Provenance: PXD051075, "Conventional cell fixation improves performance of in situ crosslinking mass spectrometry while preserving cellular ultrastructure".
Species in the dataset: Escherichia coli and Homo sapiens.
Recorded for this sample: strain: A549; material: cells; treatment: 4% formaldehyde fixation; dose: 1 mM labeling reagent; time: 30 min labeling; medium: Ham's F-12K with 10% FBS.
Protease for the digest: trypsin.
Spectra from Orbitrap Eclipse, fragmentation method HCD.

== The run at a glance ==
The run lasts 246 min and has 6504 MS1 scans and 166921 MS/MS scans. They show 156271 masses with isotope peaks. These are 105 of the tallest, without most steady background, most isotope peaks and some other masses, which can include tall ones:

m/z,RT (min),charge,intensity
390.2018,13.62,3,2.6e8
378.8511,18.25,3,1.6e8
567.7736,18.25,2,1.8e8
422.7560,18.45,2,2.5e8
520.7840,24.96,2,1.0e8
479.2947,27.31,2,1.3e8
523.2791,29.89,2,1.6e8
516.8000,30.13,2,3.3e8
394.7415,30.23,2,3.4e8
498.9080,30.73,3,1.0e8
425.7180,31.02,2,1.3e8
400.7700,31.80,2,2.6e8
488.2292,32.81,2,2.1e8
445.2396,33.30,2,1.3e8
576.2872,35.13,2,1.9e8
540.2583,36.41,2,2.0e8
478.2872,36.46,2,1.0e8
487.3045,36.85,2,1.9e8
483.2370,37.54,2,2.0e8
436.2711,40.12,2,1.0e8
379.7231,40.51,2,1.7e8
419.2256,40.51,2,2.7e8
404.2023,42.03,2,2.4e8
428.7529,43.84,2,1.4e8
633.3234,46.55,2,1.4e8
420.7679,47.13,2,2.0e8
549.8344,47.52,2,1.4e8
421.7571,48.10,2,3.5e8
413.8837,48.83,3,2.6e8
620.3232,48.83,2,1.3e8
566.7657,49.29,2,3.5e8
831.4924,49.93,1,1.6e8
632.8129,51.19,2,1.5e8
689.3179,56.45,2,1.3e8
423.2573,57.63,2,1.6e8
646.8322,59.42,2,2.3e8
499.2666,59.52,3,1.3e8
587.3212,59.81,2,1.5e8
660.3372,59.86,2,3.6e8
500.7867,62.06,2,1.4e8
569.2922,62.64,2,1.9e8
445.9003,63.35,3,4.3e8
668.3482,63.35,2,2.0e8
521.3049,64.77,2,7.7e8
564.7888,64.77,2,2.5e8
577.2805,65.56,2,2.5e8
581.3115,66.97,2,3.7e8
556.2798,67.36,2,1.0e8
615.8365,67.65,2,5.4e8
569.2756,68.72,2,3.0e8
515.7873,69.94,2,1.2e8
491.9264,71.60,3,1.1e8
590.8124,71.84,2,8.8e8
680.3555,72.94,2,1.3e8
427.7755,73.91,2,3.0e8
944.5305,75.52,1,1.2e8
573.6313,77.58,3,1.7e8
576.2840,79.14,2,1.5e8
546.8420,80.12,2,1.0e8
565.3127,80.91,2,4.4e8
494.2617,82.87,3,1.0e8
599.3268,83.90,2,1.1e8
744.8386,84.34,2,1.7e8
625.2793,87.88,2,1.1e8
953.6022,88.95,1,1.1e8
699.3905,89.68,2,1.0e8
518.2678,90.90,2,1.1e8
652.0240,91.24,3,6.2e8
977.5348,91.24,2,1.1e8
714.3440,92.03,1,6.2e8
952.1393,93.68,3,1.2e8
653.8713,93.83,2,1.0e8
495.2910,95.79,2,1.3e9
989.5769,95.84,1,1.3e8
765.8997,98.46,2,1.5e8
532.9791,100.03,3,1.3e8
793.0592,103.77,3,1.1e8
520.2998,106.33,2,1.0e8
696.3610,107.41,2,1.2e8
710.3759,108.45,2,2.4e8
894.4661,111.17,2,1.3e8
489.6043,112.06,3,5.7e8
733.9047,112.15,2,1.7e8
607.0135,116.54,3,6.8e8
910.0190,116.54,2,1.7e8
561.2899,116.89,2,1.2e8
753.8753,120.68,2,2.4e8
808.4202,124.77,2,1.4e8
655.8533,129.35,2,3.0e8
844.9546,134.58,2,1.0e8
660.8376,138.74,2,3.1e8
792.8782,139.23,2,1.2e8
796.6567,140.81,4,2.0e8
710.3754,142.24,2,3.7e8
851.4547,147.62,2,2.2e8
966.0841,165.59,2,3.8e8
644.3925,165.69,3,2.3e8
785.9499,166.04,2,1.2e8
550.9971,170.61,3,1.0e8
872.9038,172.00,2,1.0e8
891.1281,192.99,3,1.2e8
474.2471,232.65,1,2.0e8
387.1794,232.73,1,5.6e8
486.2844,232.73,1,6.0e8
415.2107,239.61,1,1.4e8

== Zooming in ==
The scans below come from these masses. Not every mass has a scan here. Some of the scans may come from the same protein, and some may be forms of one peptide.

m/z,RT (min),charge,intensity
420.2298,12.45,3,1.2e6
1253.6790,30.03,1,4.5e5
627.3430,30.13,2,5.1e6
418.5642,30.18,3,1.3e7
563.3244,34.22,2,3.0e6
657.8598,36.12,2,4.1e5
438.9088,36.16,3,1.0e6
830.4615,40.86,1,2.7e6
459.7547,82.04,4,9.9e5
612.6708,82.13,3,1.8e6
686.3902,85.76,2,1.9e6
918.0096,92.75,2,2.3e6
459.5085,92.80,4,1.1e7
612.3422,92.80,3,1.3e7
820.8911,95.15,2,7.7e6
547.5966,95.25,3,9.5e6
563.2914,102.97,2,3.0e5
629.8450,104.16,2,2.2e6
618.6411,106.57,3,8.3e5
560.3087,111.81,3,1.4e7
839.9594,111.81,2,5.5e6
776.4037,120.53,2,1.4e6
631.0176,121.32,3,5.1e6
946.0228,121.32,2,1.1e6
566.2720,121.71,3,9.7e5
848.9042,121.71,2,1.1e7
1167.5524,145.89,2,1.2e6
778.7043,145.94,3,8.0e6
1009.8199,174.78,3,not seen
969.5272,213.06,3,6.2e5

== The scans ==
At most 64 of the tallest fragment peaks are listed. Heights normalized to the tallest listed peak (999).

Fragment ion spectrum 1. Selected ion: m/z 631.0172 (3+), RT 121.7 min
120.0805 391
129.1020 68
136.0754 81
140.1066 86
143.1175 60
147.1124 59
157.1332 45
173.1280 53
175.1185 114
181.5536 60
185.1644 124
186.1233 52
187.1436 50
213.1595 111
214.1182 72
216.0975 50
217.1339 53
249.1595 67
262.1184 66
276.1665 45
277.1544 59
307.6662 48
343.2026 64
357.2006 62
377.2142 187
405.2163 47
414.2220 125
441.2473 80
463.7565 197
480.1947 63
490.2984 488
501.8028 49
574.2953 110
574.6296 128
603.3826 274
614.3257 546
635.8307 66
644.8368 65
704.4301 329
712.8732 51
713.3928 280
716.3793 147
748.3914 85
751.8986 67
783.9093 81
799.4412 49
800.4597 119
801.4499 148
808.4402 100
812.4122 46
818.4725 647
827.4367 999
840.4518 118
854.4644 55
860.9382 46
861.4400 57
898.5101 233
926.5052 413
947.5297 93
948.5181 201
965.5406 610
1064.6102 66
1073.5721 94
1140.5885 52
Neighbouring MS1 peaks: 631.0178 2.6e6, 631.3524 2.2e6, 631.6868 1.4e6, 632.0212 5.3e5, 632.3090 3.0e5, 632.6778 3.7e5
Matches:
* RK(prop)GTDVNVFNTILTTR - good
Peaks accounted for:
- 120.0805: F immonium
- 175.1185: y1
- 186.1233: VN-CO internal
- 214.1182: VN internal
- 216.0975: NT internal
- 262.1184: FN internal
- 276.1665: y2
- 307.6662: b5^2
- 357.2006: b6^2
- 377.2142: y3
- 405.2163: b7-H2O^2
- 414.2220: b7^2
- 463.7565: b8^2
- 490.2984: y4
- 603.3826: y5
- 614.3257: b5
- 635.8307: b11-H2O^2
- 644.8368: b11^2
- 704.4301: y6
- 713.3928: b6
- 799.4412: b14-H2O^2
- 800.4597: y7-H2O
- 801.4499: y7-NH3
- 808.4402: b14^2
- 818.4725: y7
- 827.4367: b7
- 898.5101: a8
- 926.5052: b8
- 947.5297: y8-H2O
- 948.5181: y8-NH3
- 965.5406: y8
- 1064.6102: y9
- 1073.5721: b9

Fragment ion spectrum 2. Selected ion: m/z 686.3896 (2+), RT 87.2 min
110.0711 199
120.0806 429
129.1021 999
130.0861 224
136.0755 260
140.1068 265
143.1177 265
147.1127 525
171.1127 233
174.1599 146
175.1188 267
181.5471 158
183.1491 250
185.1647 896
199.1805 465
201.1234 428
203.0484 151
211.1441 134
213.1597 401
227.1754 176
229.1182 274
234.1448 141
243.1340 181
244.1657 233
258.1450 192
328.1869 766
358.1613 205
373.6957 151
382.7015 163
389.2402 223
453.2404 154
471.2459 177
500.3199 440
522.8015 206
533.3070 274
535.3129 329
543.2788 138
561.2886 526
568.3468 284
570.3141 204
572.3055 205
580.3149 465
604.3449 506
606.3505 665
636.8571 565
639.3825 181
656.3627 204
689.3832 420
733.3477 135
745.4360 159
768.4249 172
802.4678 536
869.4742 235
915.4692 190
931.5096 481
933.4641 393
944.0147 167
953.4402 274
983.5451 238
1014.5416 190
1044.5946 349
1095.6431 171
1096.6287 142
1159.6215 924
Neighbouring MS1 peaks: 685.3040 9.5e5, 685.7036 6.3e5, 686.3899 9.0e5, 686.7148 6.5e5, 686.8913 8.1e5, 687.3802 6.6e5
Matches:
* VLDLELKGDIEK - firm
Peaks accounted for:
- 129.1021: y1-H2O
- 130.0861: y1-NH3
- 147.1127: y1
- 185.1647: a2
- 201.1234: LD-CO internal
- 213.1597: b2
- 229.1182: LD internal
- 243.1340: LE internal
- 258.1450: y2-H2O
- 328.1869: b3
- 358.1613: DLE internal
- 389.2402: y3
- 471.2459: LDLE internal
- 522.8015: y9^2
- 543.2788: y5-H2O
- 561.2886: y5
- 570.3141: b5
- 580.3149: y10^2
- 636.8571: y11^2
- 689.3832: y6
- 802.4678: y7
- 931.5096: y8
- 983.5451: b9
- 1044.5946: y9
- 1096.6287: b10
- 1159.6215: y10

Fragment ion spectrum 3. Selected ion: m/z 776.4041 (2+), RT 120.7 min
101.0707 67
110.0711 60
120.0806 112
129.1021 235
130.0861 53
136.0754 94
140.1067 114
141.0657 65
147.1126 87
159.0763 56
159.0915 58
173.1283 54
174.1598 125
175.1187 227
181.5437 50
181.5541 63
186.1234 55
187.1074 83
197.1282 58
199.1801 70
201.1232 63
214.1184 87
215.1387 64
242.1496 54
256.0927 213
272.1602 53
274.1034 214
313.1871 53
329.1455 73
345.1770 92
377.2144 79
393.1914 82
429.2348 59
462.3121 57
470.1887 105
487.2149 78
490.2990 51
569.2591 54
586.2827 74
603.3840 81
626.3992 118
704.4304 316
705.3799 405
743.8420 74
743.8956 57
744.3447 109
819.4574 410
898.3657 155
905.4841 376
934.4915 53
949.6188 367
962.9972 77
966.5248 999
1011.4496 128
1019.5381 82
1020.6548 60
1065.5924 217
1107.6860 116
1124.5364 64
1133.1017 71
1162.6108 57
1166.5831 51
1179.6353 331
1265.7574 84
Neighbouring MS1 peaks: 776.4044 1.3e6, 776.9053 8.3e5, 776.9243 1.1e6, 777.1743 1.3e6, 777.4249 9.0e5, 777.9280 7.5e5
Compared with scan 1, the neutral mass is about 339.24 Da lighter. The peaks in common include that scan's y1, y3, y4, y5 and y6.
Matches:
* GTDVNVFN(deam)TILTTR - firm
Peaks accounted for:
- 120.0806: F immonium
- 141.0657: b2-H2O
- 159.0763: b2
- 175.1187: y1
- 186.1234: VN-CO internal
- 197.1282: TI-H2O internal
- 214.1184: VN internal
- 215.1387: TI internal
- 256.0927: b3-H2O
- 274.1034: b3
- 313.1871: VNV internal
- 329.1455: DVN internal
- 377.2144: y3
- 470.1887: b5-NH3
- 487.2149: b5
- 490.2990: y4
- 569.2591: b6-NH3
- 586.2827: b6
- 603.3840: y5
- 704.4304: y6
- 819.4574: y7
- 966.5248: y8
- 1065.5924: y9
- 1162.6108: y10-NH3
- 1179.6353: y10

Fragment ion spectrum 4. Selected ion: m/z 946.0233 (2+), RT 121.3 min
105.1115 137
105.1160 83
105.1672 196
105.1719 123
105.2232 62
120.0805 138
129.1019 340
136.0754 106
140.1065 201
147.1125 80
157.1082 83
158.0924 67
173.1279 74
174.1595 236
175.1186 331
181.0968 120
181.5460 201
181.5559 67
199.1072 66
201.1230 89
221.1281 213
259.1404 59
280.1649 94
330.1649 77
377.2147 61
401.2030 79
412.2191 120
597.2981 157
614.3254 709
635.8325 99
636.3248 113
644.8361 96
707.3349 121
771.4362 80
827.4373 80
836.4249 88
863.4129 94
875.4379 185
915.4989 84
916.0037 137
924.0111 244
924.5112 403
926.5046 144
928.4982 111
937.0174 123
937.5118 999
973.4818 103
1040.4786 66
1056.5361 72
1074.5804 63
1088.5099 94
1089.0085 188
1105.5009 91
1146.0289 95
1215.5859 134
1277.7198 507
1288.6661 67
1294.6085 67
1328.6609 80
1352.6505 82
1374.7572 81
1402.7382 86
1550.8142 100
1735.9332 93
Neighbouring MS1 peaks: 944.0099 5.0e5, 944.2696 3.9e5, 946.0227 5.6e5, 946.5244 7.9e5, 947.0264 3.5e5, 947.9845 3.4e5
Matches:
* RK(prop)GTDVNVFNTILTTR - tentative
Peaks accounted for:
- 120.0805: F immonium
- 157.1082: y1-H2O
- 158.0924: y1-NH3
- 175.1186: y1
- 259.1404: y2-NH3
- 377.2147: y3
- 597.2981: b5-NH3
- 614.3254: b5
- 635.8325: b11-H2O^2
- 636.3248: b11-NH3^2
- 644.8361: b11^2
- 827.4373: b7
- 926.5046: b8
- 937.0174: parent-H2O^2
- 937.5118: parent-NH3^2
- 1277.7198: y11
- 1288.6661: b11
- 1550.8142: y14

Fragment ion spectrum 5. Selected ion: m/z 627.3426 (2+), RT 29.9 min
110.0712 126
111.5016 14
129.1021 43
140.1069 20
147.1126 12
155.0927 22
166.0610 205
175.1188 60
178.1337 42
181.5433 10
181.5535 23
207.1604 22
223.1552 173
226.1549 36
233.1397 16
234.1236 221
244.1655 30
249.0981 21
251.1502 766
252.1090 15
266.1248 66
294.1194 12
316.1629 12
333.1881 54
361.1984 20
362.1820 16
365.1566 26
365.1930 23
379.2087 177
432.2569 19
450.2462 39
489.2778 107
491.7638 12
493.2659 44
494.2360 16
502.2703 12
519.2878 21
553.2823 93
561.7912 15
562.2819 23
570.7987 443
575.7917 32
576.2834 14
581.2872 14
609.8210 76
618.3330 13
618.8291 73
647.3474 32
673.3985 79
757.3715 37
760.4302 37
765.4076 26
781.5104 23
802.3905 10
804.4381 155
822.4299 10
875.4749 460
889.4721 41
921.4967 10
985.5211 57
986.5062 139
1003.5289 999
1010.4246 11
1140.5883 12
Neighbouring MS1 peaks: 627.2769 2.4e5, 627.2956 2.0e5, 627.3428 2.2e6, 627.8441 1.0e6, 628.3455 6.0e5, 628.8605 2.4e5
Matches:
* LHQAMK(prop)GVGTR - good
Peaks accounted for:
- 110.0712: H immonium
- 175.1188: y1
- 223.1552: a2
- 233.1397: b2-H2O
- 251.1502: b2
- 266.1248: HQ internal
- 316.1629: y3-NH3
- 333.1881: y3
- 361.1984: b3-H2O
- 362.1820: b3-NH3
- 379.2087: b3
- 432.2569: y4
- 450.2462: b4
- 489.2778: y5
- 493.2659: y9-H2O^2
- 502.2703: y9^2
- 561.7912: y10-H2O^2
- 562.2819: y10-NH3^2
- 570.7987: y10^2
- 581.2872: b5
- 618.3330: parent-H2O^2
- 618.8291: parent-NH3^2
- 673.3985: y6
- 765.4076: b6
- 804.4381: y7
- 822.4299: b7
- 875.4749: y8
- 921.4967: b8
- 985.5211: y9-H2O
- 986.5062: y9-NH3
- 1003.5289: y9
- 1140.5883: y10

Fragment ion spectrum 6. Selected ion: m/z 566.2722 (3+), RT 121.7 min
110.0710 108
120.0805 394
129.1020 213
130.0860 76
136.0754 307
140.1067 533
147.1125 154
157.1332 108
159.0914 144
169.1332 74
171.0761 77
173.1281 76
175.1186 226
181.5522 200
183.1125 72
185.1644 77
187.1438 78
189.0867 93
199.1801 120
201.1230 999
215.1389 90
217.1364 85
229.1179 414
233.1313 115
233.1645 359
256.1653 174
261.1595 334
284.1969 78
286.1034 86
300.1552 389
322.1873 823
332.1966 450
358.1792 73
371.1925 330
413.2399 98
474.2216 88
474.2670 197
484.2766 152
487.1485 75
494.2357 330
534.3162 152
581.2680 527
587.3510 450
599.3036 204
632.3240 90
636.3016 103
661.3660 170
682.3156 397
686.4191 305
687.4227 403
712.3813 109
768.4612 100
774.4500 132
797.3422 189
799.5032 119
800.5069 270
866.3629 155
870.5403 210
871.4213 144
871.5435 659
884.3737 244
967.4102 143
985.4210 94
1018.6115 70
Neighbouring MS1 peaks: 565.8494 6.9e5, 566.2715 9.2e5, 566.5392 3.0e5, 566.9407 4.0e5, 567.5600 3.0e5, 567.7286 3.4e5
Matches:
* DLAK(prop)DITSDTSGDFR - good
Peaks accounted for:
- 120.0805: F immonium
- 171.0761: TS-H2O internal
- 175.1186: y1
- 187.1438: IT-CO internal
- 189.0867: TS internal
- 201.1230: a2
- 215.1389: IT internal
- 229.1179: b2
- 256.1653: AK(prop) internal
- 300.1552: b3
- 322.1873: y2
- 371.1925: AK(prop)D internal
- 413.2399: K(prop)DI internal
- 484.2766: b4
- 494.2357: y4
- 581.2680: y5
- 599.3036: b5
- 682.3156: y6
- 712.3813: b6
- 797.3422: y7
- 866.3629: y8-H2O
- 884.3737: y8
- 967.4102: y9-H2O
- 985.4210: y9

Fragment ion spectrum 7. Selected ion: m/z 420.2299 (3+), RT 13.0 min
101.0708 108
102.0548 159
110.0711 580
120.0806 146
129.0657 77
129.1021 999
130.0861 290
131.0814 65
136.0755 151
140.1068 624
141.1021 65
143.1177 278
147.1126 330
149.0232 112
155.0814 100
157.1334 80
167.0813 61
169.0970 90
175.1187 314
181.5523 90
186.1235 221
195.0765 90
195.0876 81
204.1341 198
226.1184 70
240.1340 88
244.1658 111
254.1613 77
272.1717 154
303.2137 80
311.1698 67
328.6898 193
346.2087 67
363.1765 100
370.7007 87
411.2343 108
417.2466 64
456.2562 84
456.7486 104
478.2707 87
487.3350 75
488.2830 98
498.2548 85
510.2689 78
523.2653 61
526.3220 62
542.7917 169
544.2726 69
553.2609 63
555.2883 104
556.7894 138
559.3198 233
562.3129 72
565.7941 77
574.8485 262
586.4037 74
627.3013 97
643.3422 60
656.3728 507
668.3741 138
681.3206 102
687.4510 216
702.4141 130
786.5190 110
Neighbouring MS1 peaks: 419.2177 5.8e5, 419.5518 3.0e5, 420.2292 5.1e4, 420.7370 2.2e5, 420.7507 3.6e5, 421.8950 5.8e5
Matches:
* AASSSKAPK(prop)NGGK - tentative
Peaks accounted for:
- 129.1021: y1-H2O
- 130.0861: y1-NH3
- 131.0814: y3^2
- 147.1126: y1
- 186.1235: y2-H2O
- 204.1341: y2
- 328.6898: y6^2
- 556.7894: b12^2
- 559.3198: y5
- 656.3728: y6

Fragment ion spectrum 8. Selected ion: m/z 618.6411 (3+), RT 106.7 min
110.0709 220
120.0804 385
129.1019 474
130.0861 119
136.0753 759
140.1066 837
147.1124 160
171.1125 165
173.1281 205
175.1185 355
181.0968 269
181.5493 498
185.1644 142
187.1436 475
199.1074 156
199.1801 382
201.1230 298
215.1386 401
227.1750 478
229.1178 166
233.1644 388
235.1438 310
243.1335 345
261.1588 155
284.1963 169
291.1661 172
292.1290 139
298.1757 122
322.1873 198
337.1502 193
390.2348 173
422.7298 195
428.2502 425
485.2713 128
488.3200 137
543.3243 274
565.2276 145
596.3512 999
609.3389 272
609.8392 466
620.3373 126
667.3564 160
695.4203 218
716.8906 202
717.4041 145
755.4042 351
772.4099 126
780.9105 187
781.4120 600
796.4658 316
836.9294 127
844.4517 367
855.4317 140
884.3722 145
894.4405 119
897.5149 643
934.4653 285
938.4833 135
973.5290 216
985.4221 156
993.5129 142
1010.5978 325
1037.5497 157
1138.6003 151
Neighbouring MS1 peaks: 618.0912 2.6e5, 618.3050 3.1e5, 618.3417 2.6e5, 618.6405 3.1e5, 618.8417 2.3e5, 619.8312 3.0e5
Matches:
* RDLAK(prop)DITSDTSGDFR picked at isotope +1 - tentative
Peaks accounted for:
- 120.0804: F immonium
- 175.1185: y1
- 322.1873: y2
- 485.2713: b8^2
- 755.4042: b6
- 884.3722: y8
- 985.4221: y9

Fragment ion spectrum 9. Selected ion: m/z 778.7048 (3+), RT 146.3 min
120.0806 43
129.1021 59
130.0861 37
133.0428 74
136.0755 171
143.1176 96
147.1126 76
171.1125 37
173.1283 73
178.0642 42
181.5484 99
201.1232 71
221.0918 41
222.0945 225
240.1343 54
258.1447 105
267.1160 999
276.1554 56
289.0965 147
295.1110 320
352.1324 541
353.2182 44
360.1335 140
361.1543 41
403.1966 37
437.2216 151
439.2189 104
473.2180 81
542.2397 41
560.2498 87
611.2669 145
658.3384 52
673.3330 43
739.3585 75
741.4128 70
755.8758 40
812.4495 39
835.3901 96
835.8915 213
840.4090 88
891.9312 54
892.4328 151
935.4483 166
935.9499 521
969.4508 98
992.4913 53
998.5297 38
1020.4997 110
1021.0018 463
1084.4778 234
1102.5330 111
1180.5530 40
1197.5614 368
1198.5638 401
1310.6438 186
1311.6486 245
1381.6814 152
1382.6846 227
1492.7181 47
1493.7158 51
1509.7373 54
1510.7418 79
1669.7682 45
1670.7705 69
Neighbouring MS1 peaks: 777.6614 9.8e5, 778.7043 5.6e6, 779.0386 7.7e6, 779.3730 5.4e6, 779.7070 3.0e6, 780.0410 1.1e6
Matches:
* MYGISLC(cam)QAILDETKGDYEK - firm
Peaks accounted for:
- 129.1021: y1-H2O
- 130.0861: y1-NH3
- 133.0428: C(cam) immonium
- 136.0755: Y immonium
- 143.1176: GI-CO internal
- 147.1126: y1
- 171.1125: GI internal
- 173.1283: IS-CO internal
- 201.1232: IS internal
- 221.0918: YG internal
- 258.1447: y2-H2O
- 267.1160: a2
- 276.1554: y2
- 289.0965: C(cam)Q internal
- 295.1110: b2
- 352.1324: b3
- 360.1335: C(cam)QA internal
- 361.1543: SLC(cam) internal
- 439.2189: y3
- 473.2180: LC(cam)QA internal
- 611.2669: y5
- 739.3585: y6
- 835.3901: y14^2
- 840.4090: y7
- 891.9312: y15^2
- 935.4483: y16^2
- 969.4508: y8
- 1020.4997: y18^2
- 1084.4778: y9
- 1197.5614: y10
- 1198.5638: y10 M+1
- 1310.6438: y11
- 1311.6486: y11 M+1
- 1381.6814: y12
- 1382.6846: y12 M+1
- 1492.7181: y13-NH3
- 1493.7158: y13-NH3 M+1
- 1509.7373: y13
- 1510.7418: y13 M+1
- 1669.7682: y14
- 1670.7705: y14 M+1

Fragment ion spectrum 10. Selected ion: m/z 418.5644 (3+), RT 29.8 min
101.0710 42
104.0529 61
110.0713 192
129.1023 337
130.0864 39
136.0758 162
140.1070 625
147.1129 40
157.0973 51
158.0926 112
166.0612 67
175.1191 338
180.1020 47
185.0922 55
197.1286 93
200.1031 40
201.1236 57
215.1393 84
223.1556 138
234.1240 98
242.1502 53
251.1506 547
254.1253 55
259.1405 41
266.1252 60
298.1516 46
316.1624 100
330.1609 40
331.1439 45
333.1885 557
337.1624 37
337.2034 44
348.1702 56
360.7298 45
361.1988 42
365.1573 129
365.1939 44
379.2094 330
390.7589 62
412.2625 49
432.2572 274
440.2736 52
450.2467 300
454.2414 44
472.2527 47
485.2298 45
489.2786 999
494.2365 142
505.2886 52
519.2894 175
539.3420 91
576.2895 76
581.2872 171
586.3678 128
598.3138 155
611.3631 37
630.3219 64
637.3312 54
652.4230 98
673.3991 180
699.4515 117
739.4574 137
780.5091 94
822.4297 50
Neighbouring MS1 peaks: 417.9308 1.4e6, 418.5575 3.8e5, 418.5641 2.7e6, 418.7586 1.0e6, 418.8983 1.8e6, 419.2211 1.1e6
Same neutral mass as scan 5, in a different charge state and at about the same time. Shared peaks include that scan's b4, b5, b7, y1, y3, y4, y5 and y6.
Matches:
* LHQAMK(prop)GVGTR - good
Peaks accounted for:
- 101.0710: Q immonium
- 104.0529: M immonium
- 110.0713: H immonium
- 129.1023: GV-CO internal
- 157.0973: GV internal
- 158.0926: y1-NH3
- 175.1191: y1
- 200.1031: QA internal
- 223.1556: a2
- 242.1502: K(prop)G internal
- 251.1506: b2
- 259.1405: y2-NH3
- 266.1252: HQ internal
- 316.1624: y3-NH3
- 331.1439: QAM internal
- 333.1885: y3
- 337.1624: HQA internal
- 337.2034: y6^2
- 361.1988: b3-H2O
- 379.2094: b3
- 432.2572: y4
- 450.2467: b4
- 472.2527: y5-NH3
- 489.2786: y5
- 581.2872: b5
- 673.3991: y6
- 822.4297: b7

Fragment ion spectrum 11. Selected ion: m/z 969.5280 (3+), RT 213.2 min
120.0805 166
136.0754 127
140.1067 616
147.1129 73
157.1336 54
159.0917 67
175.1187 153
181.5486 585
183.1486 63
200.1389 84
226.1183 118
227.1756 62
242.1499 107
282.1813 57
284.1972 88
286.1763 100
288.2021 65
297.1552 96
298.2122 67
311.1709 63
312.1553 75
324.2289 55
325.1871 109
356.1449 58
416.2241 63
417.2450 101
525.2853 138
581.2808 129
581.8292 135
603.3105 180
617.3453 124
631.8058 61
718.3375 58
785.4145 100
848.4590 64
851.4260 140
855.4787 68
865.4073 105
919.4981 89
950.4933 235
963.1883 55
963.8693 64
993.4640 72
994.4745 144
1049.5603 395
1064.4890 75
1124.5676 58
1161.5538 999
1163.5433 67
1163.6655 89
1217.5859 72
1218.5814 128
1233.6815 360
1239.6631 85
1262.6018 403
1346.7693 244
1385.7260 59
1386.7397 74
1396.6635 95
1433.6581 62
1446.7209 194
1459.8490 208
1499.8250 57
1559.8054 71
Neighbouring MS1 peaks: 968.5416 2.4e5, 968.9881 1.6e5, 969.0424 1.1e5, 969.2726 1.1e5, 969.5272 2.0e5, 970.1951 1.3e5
Matches:
* ALTGHLEEVVLALLK(prop)TPAQFDADELR picked at isotope +1 - good
Peaks accounted for:
- 120.0805: F immonium
- 157.1336: a2
- 175.1187: y1
- 227.1756: LL internal
- 284.1972: VLA internal
- 286.1763: b3
- 288.2021: y2
- 297.1552: PAQ internal
- 298.2122: LK(prop) internal
- 325.1871: b4-H2O
- 417.2450: y3
- 525.2853: b10^2
- 581.2808: y10^2
- 581.8292: b11^2
- 603.3105: y5
- 617.3453: b12^2
- 631.8058: y11^2
- 718.3375: y6
- 851.4260: b8
- 865.4073: y7
- 950.4933: b9
- 963.1883: parent-H2O^3
- 993.4640: y8
- 994.4745: y8 M+1
- 1049.5603: b10
- 1161.5538: y10
- 1233.6815: b12
- 1262.6018: y11
- 1346.7693: b13
- 1446.7209: y12
- 1459.8490: b14
- 1559.8054: y13

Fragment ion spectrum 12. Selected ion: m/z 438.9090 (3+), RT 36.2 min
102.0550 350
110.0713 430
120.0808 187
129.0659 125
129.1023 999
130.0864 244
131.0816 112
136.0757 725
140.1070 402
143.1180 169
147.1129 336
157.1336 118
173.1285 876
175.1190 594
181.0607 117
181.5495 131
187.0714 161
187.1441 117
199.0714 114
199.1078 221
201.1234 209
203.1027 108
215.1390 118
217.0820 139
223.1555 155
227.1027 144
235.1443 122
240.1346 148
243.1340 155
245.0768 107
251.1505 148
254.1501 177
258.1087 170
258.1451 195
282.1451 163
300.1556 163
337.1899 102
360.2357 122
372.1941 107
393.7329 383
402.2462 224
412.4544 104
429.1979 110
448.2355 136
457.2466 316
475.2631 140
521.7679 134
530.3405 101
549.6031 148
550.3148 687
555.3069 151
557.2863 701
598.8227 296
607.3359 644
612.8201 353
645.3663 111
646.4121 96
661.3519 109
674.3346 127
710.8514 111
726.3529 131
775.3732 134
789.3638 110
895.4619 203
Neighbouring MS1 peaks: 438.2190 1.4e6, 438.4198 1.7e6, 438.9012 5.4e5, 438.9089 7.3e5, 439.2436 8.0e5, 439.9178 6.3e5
Matches:
* TNK(prop)EIRDINR - good
Peaks accounted for:
- 102.0550: E immonium
- 175.1190: y1
- 199.0714: b2-NH3
- 337.1899: y5^2
- 393.7329: y6^2
- 402.2462: y3
- 448.2355: b7-H2O^2
- 550.3148: y8^2
- 598.8227: y9-NH3^2
- 607.3359: y9^2
- 895.4619: b7-H2O

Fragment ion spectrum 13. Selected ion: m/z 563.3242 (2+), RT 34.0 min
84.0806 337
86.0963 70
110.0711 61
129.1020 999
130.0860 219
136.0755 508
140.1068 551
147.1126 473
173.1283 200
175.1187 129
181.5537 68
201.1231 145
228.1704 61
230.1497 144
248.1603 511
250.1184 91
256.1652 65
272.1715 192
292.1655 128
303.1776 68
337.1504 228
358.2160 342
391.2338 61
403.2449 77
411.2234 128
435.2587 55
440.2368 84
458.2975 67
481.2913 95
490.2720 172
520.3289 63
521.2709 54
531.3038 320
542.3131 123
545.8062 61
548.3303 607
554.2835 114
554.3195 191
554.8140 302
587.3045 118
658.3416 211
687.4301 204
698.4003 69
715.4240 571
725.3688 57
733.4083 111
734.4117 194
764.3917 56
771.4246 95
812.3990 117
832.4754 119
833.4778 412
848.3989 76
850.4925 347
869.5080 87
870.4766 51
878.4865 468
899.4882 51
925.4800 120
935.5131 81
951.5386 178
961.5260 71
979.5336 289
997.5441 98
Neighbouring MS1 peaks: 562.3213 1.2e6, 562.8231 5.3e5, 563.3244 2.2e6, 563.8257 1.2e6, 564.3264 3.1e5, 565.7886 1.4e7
Matches:
* RVFQK(prop)YTK - good
Peaks accounted for:
- 84.0806: K-NH3 immonium
- 129.1020: y1-H2O
- 130.0860: y1-NH3
- 136.0755: Y immonium
- 147.1126: y1
- 230.1497: y2-H2O
- 248.1603: y2
- 358.2160: b5^2
- 403.2449: b3
- 411.2234: y3
- 490.2720: b7^2
- 531.3038: b4
- 554.3195: parent-H2O^2
- 554.8140: parent-NH3^2
- 687.4301: a5
- 698.4003: b5-NH3
- 715.4240: b5
- 850.4925: a6
- 870.4766: y6
- 878.4865: b6
- 951.5386: a7
- 961.5260: b7-H2O
- 979.5336: b7

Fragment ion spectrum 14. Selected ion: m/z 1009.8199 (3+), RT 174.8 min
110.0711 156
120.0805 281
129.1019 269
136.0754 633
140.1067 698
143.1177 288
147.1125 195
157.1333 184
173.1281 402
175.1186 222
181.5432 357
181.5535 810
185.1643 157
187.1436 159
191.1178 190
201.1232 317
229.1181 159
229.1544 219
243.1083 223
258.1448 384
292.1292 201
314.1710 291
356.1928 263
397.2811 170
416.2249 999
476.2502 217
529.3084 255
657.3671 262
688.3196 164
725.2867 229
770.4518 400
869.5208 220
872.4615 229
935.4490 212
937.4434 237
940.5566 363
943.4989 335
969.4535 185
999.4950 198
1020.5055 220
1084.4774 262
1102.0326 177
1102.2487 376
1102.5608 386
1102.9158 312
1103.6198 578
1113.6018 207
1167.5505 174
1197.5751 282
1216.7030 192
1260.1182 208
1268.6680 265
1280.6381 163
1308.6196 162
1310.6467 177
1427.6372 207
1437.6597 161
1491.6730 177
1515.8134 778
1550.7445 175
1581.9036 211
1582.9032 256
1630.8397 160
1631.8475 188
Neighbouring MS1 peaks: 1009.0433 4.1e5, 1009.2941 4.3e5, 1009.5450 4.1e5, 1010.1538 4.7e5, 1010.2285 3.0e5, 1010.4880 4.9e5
Matches:
* AFYQK(prop)MYGISLC(cam)QAILDETKGDYEK - tentative
Peaks accounted for:
- 120.0805: F immonium
- 129.1019: y1-H2O
- 136.0754: Y immonium
- 147.1125: y1
- 191.1178: a2
- 258.1448: y2-H2O
- 935.4490: y16^2
- 969.4535: y8
- 1020.5055: y18^2
- 1084.4774: y9
- 1102.0326: y19^2
- 1167.5505: y20^2
- 1310.6467: y11

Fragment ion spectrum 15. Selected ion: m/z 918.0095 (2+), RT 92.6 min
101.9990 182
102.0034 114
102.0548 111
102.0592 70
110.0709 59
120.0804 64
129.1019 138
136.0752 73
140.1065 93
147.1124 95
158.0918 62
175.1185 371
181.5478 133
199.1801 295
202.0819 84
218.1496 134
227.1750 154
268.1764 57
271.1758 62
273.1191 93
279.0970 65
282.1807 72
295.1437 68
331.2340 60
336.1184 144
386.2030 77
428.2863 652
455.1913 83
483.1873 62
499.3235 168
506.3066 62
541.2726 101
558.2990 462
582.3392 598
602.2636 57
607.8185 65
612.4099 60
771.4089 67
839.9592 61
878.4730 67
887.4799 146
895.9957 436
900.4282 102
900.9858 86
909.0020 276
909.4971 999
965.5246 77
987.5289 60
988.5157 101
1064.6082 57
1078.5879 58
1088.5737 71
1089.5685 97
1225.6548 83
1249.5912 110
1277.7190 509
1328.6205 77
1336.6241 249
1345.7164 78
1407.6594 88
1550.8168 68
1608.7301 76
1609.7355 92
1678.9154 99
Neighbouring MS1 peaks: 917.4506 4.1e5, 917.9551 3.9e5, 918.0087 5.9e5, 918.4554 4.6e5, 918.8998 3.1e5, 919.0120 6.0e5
Against scan 1, this peptide measures about 56.03 Da lighter. Shared peaks include scan 1's y1 and y9. Moved by the same mass: that scan's b5 to 558.2990, b7 to 771.4089.
Matches:
* RKGTDVNVFNTILTTR - good
Peaks accounted for:
- 120.0804: F immonium
- 158.0918: y1-NH3
- 175.1185: y1
- 268.1764: b2-NH3
- 541.2726: b5-NH3
- 558.2990: b5
- 607.8185: b11-H2O^2
- 771.4089: b7
- 839.9592: y15^2
- 909.0020: parent-H2O^2
- 909.4971: parent-NH3^2
- 1064.6082: y9
- 1277.7190: y11
- 1345.7164: b12
- 1550.8168: y14
- 1678.9154: y15

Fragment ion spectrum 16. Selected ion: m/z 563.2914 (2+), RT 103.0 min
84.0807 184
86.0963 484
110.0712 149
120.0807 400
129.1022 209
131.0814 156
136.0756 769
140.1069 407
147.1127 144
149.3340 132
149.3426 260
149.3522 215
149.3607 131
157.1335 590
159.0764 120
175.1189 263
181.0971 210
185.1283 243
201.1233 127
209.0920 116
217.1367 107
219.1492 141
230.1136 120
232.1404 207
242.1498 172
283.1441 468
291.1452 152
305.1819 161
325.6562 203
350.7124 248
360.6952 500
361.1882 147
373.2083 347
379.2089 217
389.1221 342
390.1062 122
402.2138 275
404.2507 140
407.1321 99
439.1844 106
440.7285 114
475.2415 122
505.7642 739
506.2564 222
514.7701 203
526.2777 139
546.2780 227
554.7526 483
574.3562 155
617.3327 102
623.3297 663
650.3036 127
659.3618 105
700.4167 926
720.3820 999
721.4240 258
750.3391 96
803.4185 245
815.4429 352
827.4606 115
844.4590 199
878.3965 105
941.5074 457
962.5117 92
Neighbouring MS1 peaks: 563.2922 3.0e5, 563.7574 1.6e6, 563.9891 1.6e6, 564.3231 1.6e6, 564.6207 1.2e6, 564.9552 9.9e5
Matches:
* YFDPK(prop)MLR - good
Peaks accounted for:
- 86.0963: L/I immonium
- 120.0807: F immonium
- 136.0756: Y immonium
- 175.1189: y1
- 283.1441: a2
- 350.7124: y5^2
- 402.2138: y3-NH3
- 700.4167: y5
- 815.4429: y6
- 962.5117: y7

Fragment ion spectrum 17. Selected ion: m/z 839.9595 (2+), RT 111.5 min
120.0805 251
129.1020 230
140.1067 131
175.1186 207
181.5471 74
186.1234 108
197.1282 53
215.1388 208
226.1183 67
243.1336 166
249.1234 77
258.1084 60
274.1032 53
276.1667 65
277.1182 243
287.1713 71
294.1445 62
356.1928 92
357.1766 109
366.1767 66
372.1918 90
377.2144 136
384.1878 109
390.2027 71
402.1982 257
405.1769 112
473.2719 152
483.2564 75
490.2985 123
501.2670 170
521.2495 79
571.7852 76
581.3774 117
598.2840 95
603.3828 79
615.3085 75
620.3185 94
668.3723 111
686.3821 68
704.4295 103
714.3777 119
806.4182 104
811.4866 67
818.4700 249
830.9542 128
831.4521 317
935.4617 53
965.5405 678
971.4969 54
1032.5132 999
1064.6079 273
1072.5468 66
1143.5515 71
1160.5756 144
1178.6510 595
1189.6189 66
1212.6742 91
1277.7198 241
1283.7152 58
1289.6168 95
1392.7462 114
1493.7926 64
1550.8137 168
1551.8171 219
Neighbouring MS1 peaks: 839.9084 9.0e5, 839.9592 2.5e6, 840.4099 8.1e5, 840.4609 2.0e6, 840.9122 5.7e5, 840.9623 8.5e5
Against scan 15, the neutral mass is about 156.10 Da lighter. Recurring here: that scan's y1, y9, y11 and y14. Moved by the same mass: that scan's b5 to 402.1982 (b4 here), b7 to 615.3085 (b6 here), b12 to 1189.6189 (b11 here).
Matches:
* KGTDVNVFNTILTTR - firm
Peaks accounted for:
- 120.0805: F immonium
- 175.1186: y1
- 186.1234: b2
- 197.1282: TI-H2O internal
- 215.1388: TI internal
- 274.1032: GTD internal
- 276.1667: y2
- 287.1713: b3
- 377.2144: y3
- 384.1878: b4-H2O
- 402.1982: b4
- 473.2719: y4-NH3
- 483.2564: b5-H2O
- 490.2985: y4
- 501.2670: b5
- 598.2840: b6-NH3
- 603.3828: y5
- 615.3085: b6
- 686.3821: a7
- 704.4295: y6
- 714.3777: b7
- 818.4700: y7
- 830.9542: parent-H2O^2
- 831.4521: parent-NH3^2
- 965.5405: y8
- 1064.6079: y9
- 1178.6510: y10
- 1189.6189: b11
- 1277.7198: y11
- 1392.7462: y12
- 1493.7926: y13
- 1550.8137: y14
- 1551.8171: y14 M+1
Probably co-isolated: EIFEQPESVVNTMR (2+), giving b2 243.1336, b3 390.2027, y4 521.2495, y5 620.3185, y7 806.4182, y8 935.4617, y9 1032.5132, y10 1160.5756, y11 1289.6168

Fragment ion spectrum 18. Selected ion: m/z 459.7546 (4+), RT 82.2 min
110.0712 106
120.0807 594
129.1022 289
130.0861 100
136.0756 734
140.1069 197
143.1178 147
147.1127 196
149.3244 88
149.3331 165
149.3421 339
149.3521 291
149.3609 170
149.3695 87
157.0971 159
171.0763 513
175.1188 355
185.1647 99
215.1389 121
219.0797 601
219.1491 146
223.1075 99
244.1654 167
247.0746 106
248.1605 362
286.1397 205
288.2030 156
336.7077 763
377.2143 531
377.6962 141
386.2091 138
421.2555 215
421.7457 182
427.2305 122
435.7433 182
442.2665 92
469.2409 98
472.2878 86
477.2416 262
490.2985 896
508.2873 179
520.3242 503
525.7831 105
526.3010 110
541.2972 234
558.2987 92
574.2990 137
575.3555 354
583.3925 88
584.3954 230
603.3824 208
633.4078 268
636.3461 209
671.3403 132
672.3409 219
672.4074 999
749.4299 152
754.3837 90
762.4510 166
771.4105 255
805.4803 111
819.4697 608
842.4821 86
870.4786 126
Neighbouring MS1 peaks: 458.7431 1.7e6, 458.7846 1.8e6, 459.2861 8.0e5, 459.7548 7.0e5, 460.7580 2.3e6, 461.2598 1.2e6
Relative to scan 15, this peptide measures about 0.98 Da heavier. The peaks in common include scan 15's b5, b7 and y1.
Matches:
* RKGTDVNVFN(deam)TILTTR - good
Peaks accounted for:
- 120.0807: F immonium
- 175.1188: y1
- 377.2143: y3
- 377.6962: b7-NH3^2
- 386.2091: b7^2
- 427.2305: b8-NH3^2
- 435.7433: b8^2
- 472.2878: y4-H2O
- 490.2985: y4
- 558.2987: b5
- 603.3824: y5
- 754.3837: b7-NH3
- 771.4105: b7
- 842.4821: a8
- 870.4786: b8

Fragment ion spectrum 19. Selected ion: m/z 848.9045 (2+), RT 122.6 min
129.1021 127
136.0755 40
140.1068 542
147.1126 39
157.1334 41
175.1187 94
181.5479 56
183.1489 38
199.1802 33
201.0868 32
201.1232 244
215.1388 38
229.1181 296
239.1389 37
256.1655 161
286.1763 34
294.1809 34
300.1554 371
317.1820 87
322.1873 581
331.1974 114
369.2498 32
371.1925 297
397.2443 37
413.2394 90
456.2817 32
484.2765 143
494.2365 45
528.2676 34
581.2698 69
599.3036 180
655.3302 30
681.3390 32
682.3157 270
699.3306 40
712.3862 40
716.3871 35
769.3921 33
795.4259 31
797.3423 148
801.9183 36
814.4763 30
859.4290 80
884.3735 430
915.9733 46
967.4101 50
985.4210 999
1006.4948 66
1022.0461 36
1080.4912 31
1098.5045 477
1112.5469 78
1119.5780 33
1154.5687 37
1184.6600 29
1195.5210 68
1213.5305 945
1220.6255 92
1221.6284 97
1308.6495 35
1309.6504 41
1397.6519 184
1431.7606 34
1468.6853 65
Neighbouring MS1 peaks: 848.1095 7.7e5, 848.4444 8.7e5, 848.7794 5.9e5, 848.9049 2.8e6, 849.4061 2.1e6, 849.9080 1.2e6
Same neutral mass as scan 6, at another charge. Recurring here: scan 6's y1, y2, y4, y5, y6, y7, y8 and y9.
Matches:
* DLAK(prop)DITSDTSGDFR - good
Peaks accounted for:
- 175.1187: y1
- 201.1232: a2
- 215.1388: IT internal
- 229.1181: b2
- 256.1655: AK(prop) internal
- 300.1554: b3
- 322.1873: y2
- 369.2498: LAK(prop) internal
- 371.1925: AK(prop)D internal
- 413.2394: K(prop)DI internal
- 456.2817: a4
- 484.2765: b4
- 494.2365: y4
- 581.2698: y5
- 599.3036: b5
- 682.3157: y6
- 699.3306: y12^2
- 712.3862: b6
- 795.4259: b7-H2O
- 797.3423: y7
- 884.3735: y8
- 967.4101: y9-H2O
- 985.4210: y9
- 1080.4912: y10-H2O
- 1098.5045: y10
- 1195.5210: y11-H2O
- 1213.5305: y11
- 1397.6519: y12
- 1468.6853: y13

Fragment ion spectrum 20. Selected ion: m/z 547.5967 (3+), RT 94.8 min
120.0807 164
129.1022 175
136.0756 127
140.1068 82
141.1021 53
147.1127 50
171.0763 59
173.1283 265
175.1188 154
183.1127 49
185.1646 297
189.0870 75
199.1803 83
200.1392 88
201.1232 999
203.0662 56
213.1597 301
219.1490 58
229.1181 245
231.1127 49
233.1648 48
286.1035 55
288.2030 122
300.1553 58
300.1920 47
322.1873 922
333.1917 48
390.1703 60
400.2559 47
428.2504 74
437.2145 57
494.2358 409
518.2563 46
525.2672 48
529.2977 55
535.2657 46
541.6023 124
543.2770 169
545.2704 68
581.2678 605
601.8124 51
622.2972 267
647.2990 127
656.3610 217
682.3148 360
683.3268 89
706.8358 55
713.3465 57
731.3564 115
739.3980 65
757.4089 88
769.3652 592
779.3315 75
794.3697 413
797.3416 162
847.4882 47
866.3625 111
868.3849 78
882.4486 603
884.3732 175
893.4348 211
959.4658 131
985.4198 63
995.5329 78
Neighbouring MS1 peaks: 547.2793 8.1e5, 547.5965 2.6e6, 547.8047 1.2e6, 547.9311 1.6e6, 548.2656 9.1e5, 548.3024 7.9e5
Relative to scan 19, this peptide measures about 56.03 Da lighter. Shared peaks include scan 19's y1, y2, y4, y5, y6, y7, y8 and y9. Moved by the same mass: scan 19's b4 to 428.2504, b5 to 543.2770, b6 to 656.3610.
Matches:
* DLAKDITSDTSGDFR - firm
Peaks accounted for:
- 120.0807: F immonium
- 171.0763: TS-H2O internal
- 175.1188: y1
- 189.0870: TS internal
- 200.1392: AK internal
- 201.1232: a2
- 203.0662: SD internal
- 229.1181: b2
- 300.1553: b3
- 322.1873: y2
- 390.1703: y7-H2O^2
- 400.2559: a4
- 428.2504: b4
- 437.2145: y3
- 494.2358: y4
- 525.2672: b5-H2O
- 543.2770: b5
- 581.2678: y5
- 656.3610: b6
- 682.3148: y6
- 706.8358: y13^2
- 739.3980: b7-H2O
- 757.4089: b7
- 779.3315: y7-H2O
- 797.3416: y7
- 866.3625: y8-H2O
- 884.3732: y8
- 959.4658: b9
- 985.4198: y9
Probably co-isolated: VLIFSQMTR (2+), giving b2 213.1597, y4 535.2657, y5 622.2972, y6 769.3652, y7 882.4486, y8 995.5329

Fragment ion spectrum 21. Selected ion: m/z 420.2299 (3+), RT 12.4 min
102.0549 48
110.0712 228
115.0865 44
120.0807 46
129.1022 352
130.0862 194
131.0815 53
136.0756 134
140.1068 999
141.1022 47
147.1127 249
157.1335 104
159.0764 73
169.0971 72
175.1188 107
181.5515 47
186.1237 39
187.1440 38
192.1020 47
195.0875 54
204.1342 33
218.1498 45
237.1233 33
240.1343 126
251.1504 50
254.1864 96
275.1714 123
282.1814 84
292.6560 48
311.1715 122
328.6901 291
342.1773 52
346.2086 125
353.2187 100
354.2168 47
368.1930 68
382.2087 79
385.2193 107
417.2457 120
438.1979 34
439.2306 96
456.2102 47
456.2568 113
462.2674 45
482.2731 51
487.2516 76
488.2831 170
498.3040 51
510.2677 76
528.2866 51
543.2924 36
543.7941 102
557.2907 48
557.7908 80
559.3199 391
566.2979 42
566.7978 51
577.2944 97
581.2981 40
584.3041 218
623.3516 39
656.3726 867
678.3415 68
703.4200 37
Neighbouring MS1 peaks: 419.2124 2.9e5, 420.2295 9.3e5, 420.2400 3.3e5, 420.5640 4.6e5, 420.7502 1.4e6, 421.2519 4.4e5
Matches:
* AASSSKAPK(prop)NGGK - tentative
Peaks accounted for:
- 115.0865: a2
- 129.1022: y1-H2O
- 130.0862: y1-NH3
- 131.0815: y3^2
- 147.1127: y1
- 186.1237: y2-H2O
- 204.1342: y2
- 328.6901: y6^2
- 353.2187: APK(prop) internal
- 510.2677: PK(prop)NGG internal
- 559.3199: y5
- 656.3726: y6

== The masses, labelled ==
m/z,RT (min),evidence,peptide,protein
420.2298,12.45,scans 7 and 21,AASSSKAPK(prop)NGGK (only a guess),"CAST (or a close relative), if the peptide is right"
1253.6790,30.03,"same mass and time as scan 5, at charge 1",LHQAMK(prop)GVGTR,ANXA1
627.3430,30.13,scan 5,LHQAMK(prop)GVGTR,ANXA1
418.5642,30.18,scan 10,LHQAMK(prop)GVGTR,ANXA1
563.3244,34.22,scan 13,RVFQK(prop)YTK,ANXA1
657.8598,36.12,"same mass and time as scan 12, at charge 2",TNK(prop)EIRDINR,ANXA1
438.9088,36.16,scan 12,TNK(prop)EIRDINR,ANXA1
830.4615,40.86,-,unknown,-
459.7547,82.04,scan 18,RKGTDVNVFN(deam)TILTTR,ANXA1
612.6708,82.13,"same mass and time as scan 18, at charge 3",RKGTDVNVFN(deam)TILTTR,ANXA1
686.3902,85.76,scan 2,VLDLELKGDIEK,ANXA1
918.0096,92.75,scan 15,RKGTDVNVFNTILTTR,ANXA1
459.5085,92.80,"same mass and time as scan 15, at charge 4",RKGTDVNVFNTILTTR,ANXA1
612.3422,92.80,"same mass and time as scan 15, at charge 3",RKGTDVNVFNTILTTR,ANXA1
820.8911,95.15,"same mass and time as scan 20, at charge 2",DLAKDITSDTSGDFR,ANXA1
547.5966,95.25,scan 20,DLAKDITSDTSGDFR,ANXA1
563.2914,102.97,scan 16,YFDPK(prop)MLR,SCFD1
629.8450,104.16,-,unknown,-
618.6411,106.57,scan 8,RDLAK(prop)DITSDTSGDFR picked at isotope +1 (only a guess),"ANXA1, if the peptide is right"
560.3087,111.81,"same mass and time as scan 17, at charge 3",KGTDVNVFNTILTTR,ANXA1
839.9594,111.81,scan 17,KGTDVNVFNTILTTR,ANXA1
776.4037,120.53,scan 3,GTDVNVFN(deam)TILTTR,ANXA1
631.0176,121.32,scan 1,RK(prop)GTDVNVFNTILTTR,ANXA1
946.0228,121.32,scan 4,RK(prop)GTDVNVFNTILTTR (only a guess),"ANXA1, if the peptide is right"
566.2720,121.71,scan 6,DLAK(prop)DITSDTSGDFR,ANXA1
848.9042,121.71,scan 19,DLAK(prop)DITSDTSGDFR,ANXA1
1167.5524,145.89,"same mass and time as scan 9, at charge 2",MYGISLC(cam)QAILDETKGDYEK,ANXA1
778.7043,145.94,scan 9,MYGISLC(cam)QAILDETKGDYEK,ANXA1
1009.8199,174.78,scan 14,AFYQK(prop)MYGISLC(cam)QAILDETKGDYEK (only a guess),"ANXA1, if the peptide is right"
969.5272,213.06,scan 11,ALTGHLEEVVLALLK(prop)TPAQFDADELR picked at isotope +1,ANXA1

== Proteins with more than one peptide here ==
- Scans 1, 2, 3, 5, 6, 9, 10, 11, 12, 13, 15, 17, 18, 19 and 20: 10 peptides of Annexin A1 (ANXA1, P04083). These scans cover residues 99-124, 145-154, 163-177, 213-228, 235-242, 251-262, 282-292 and 318-337 of its 346 residues. Scans 4, 8 and 14 may belong here too.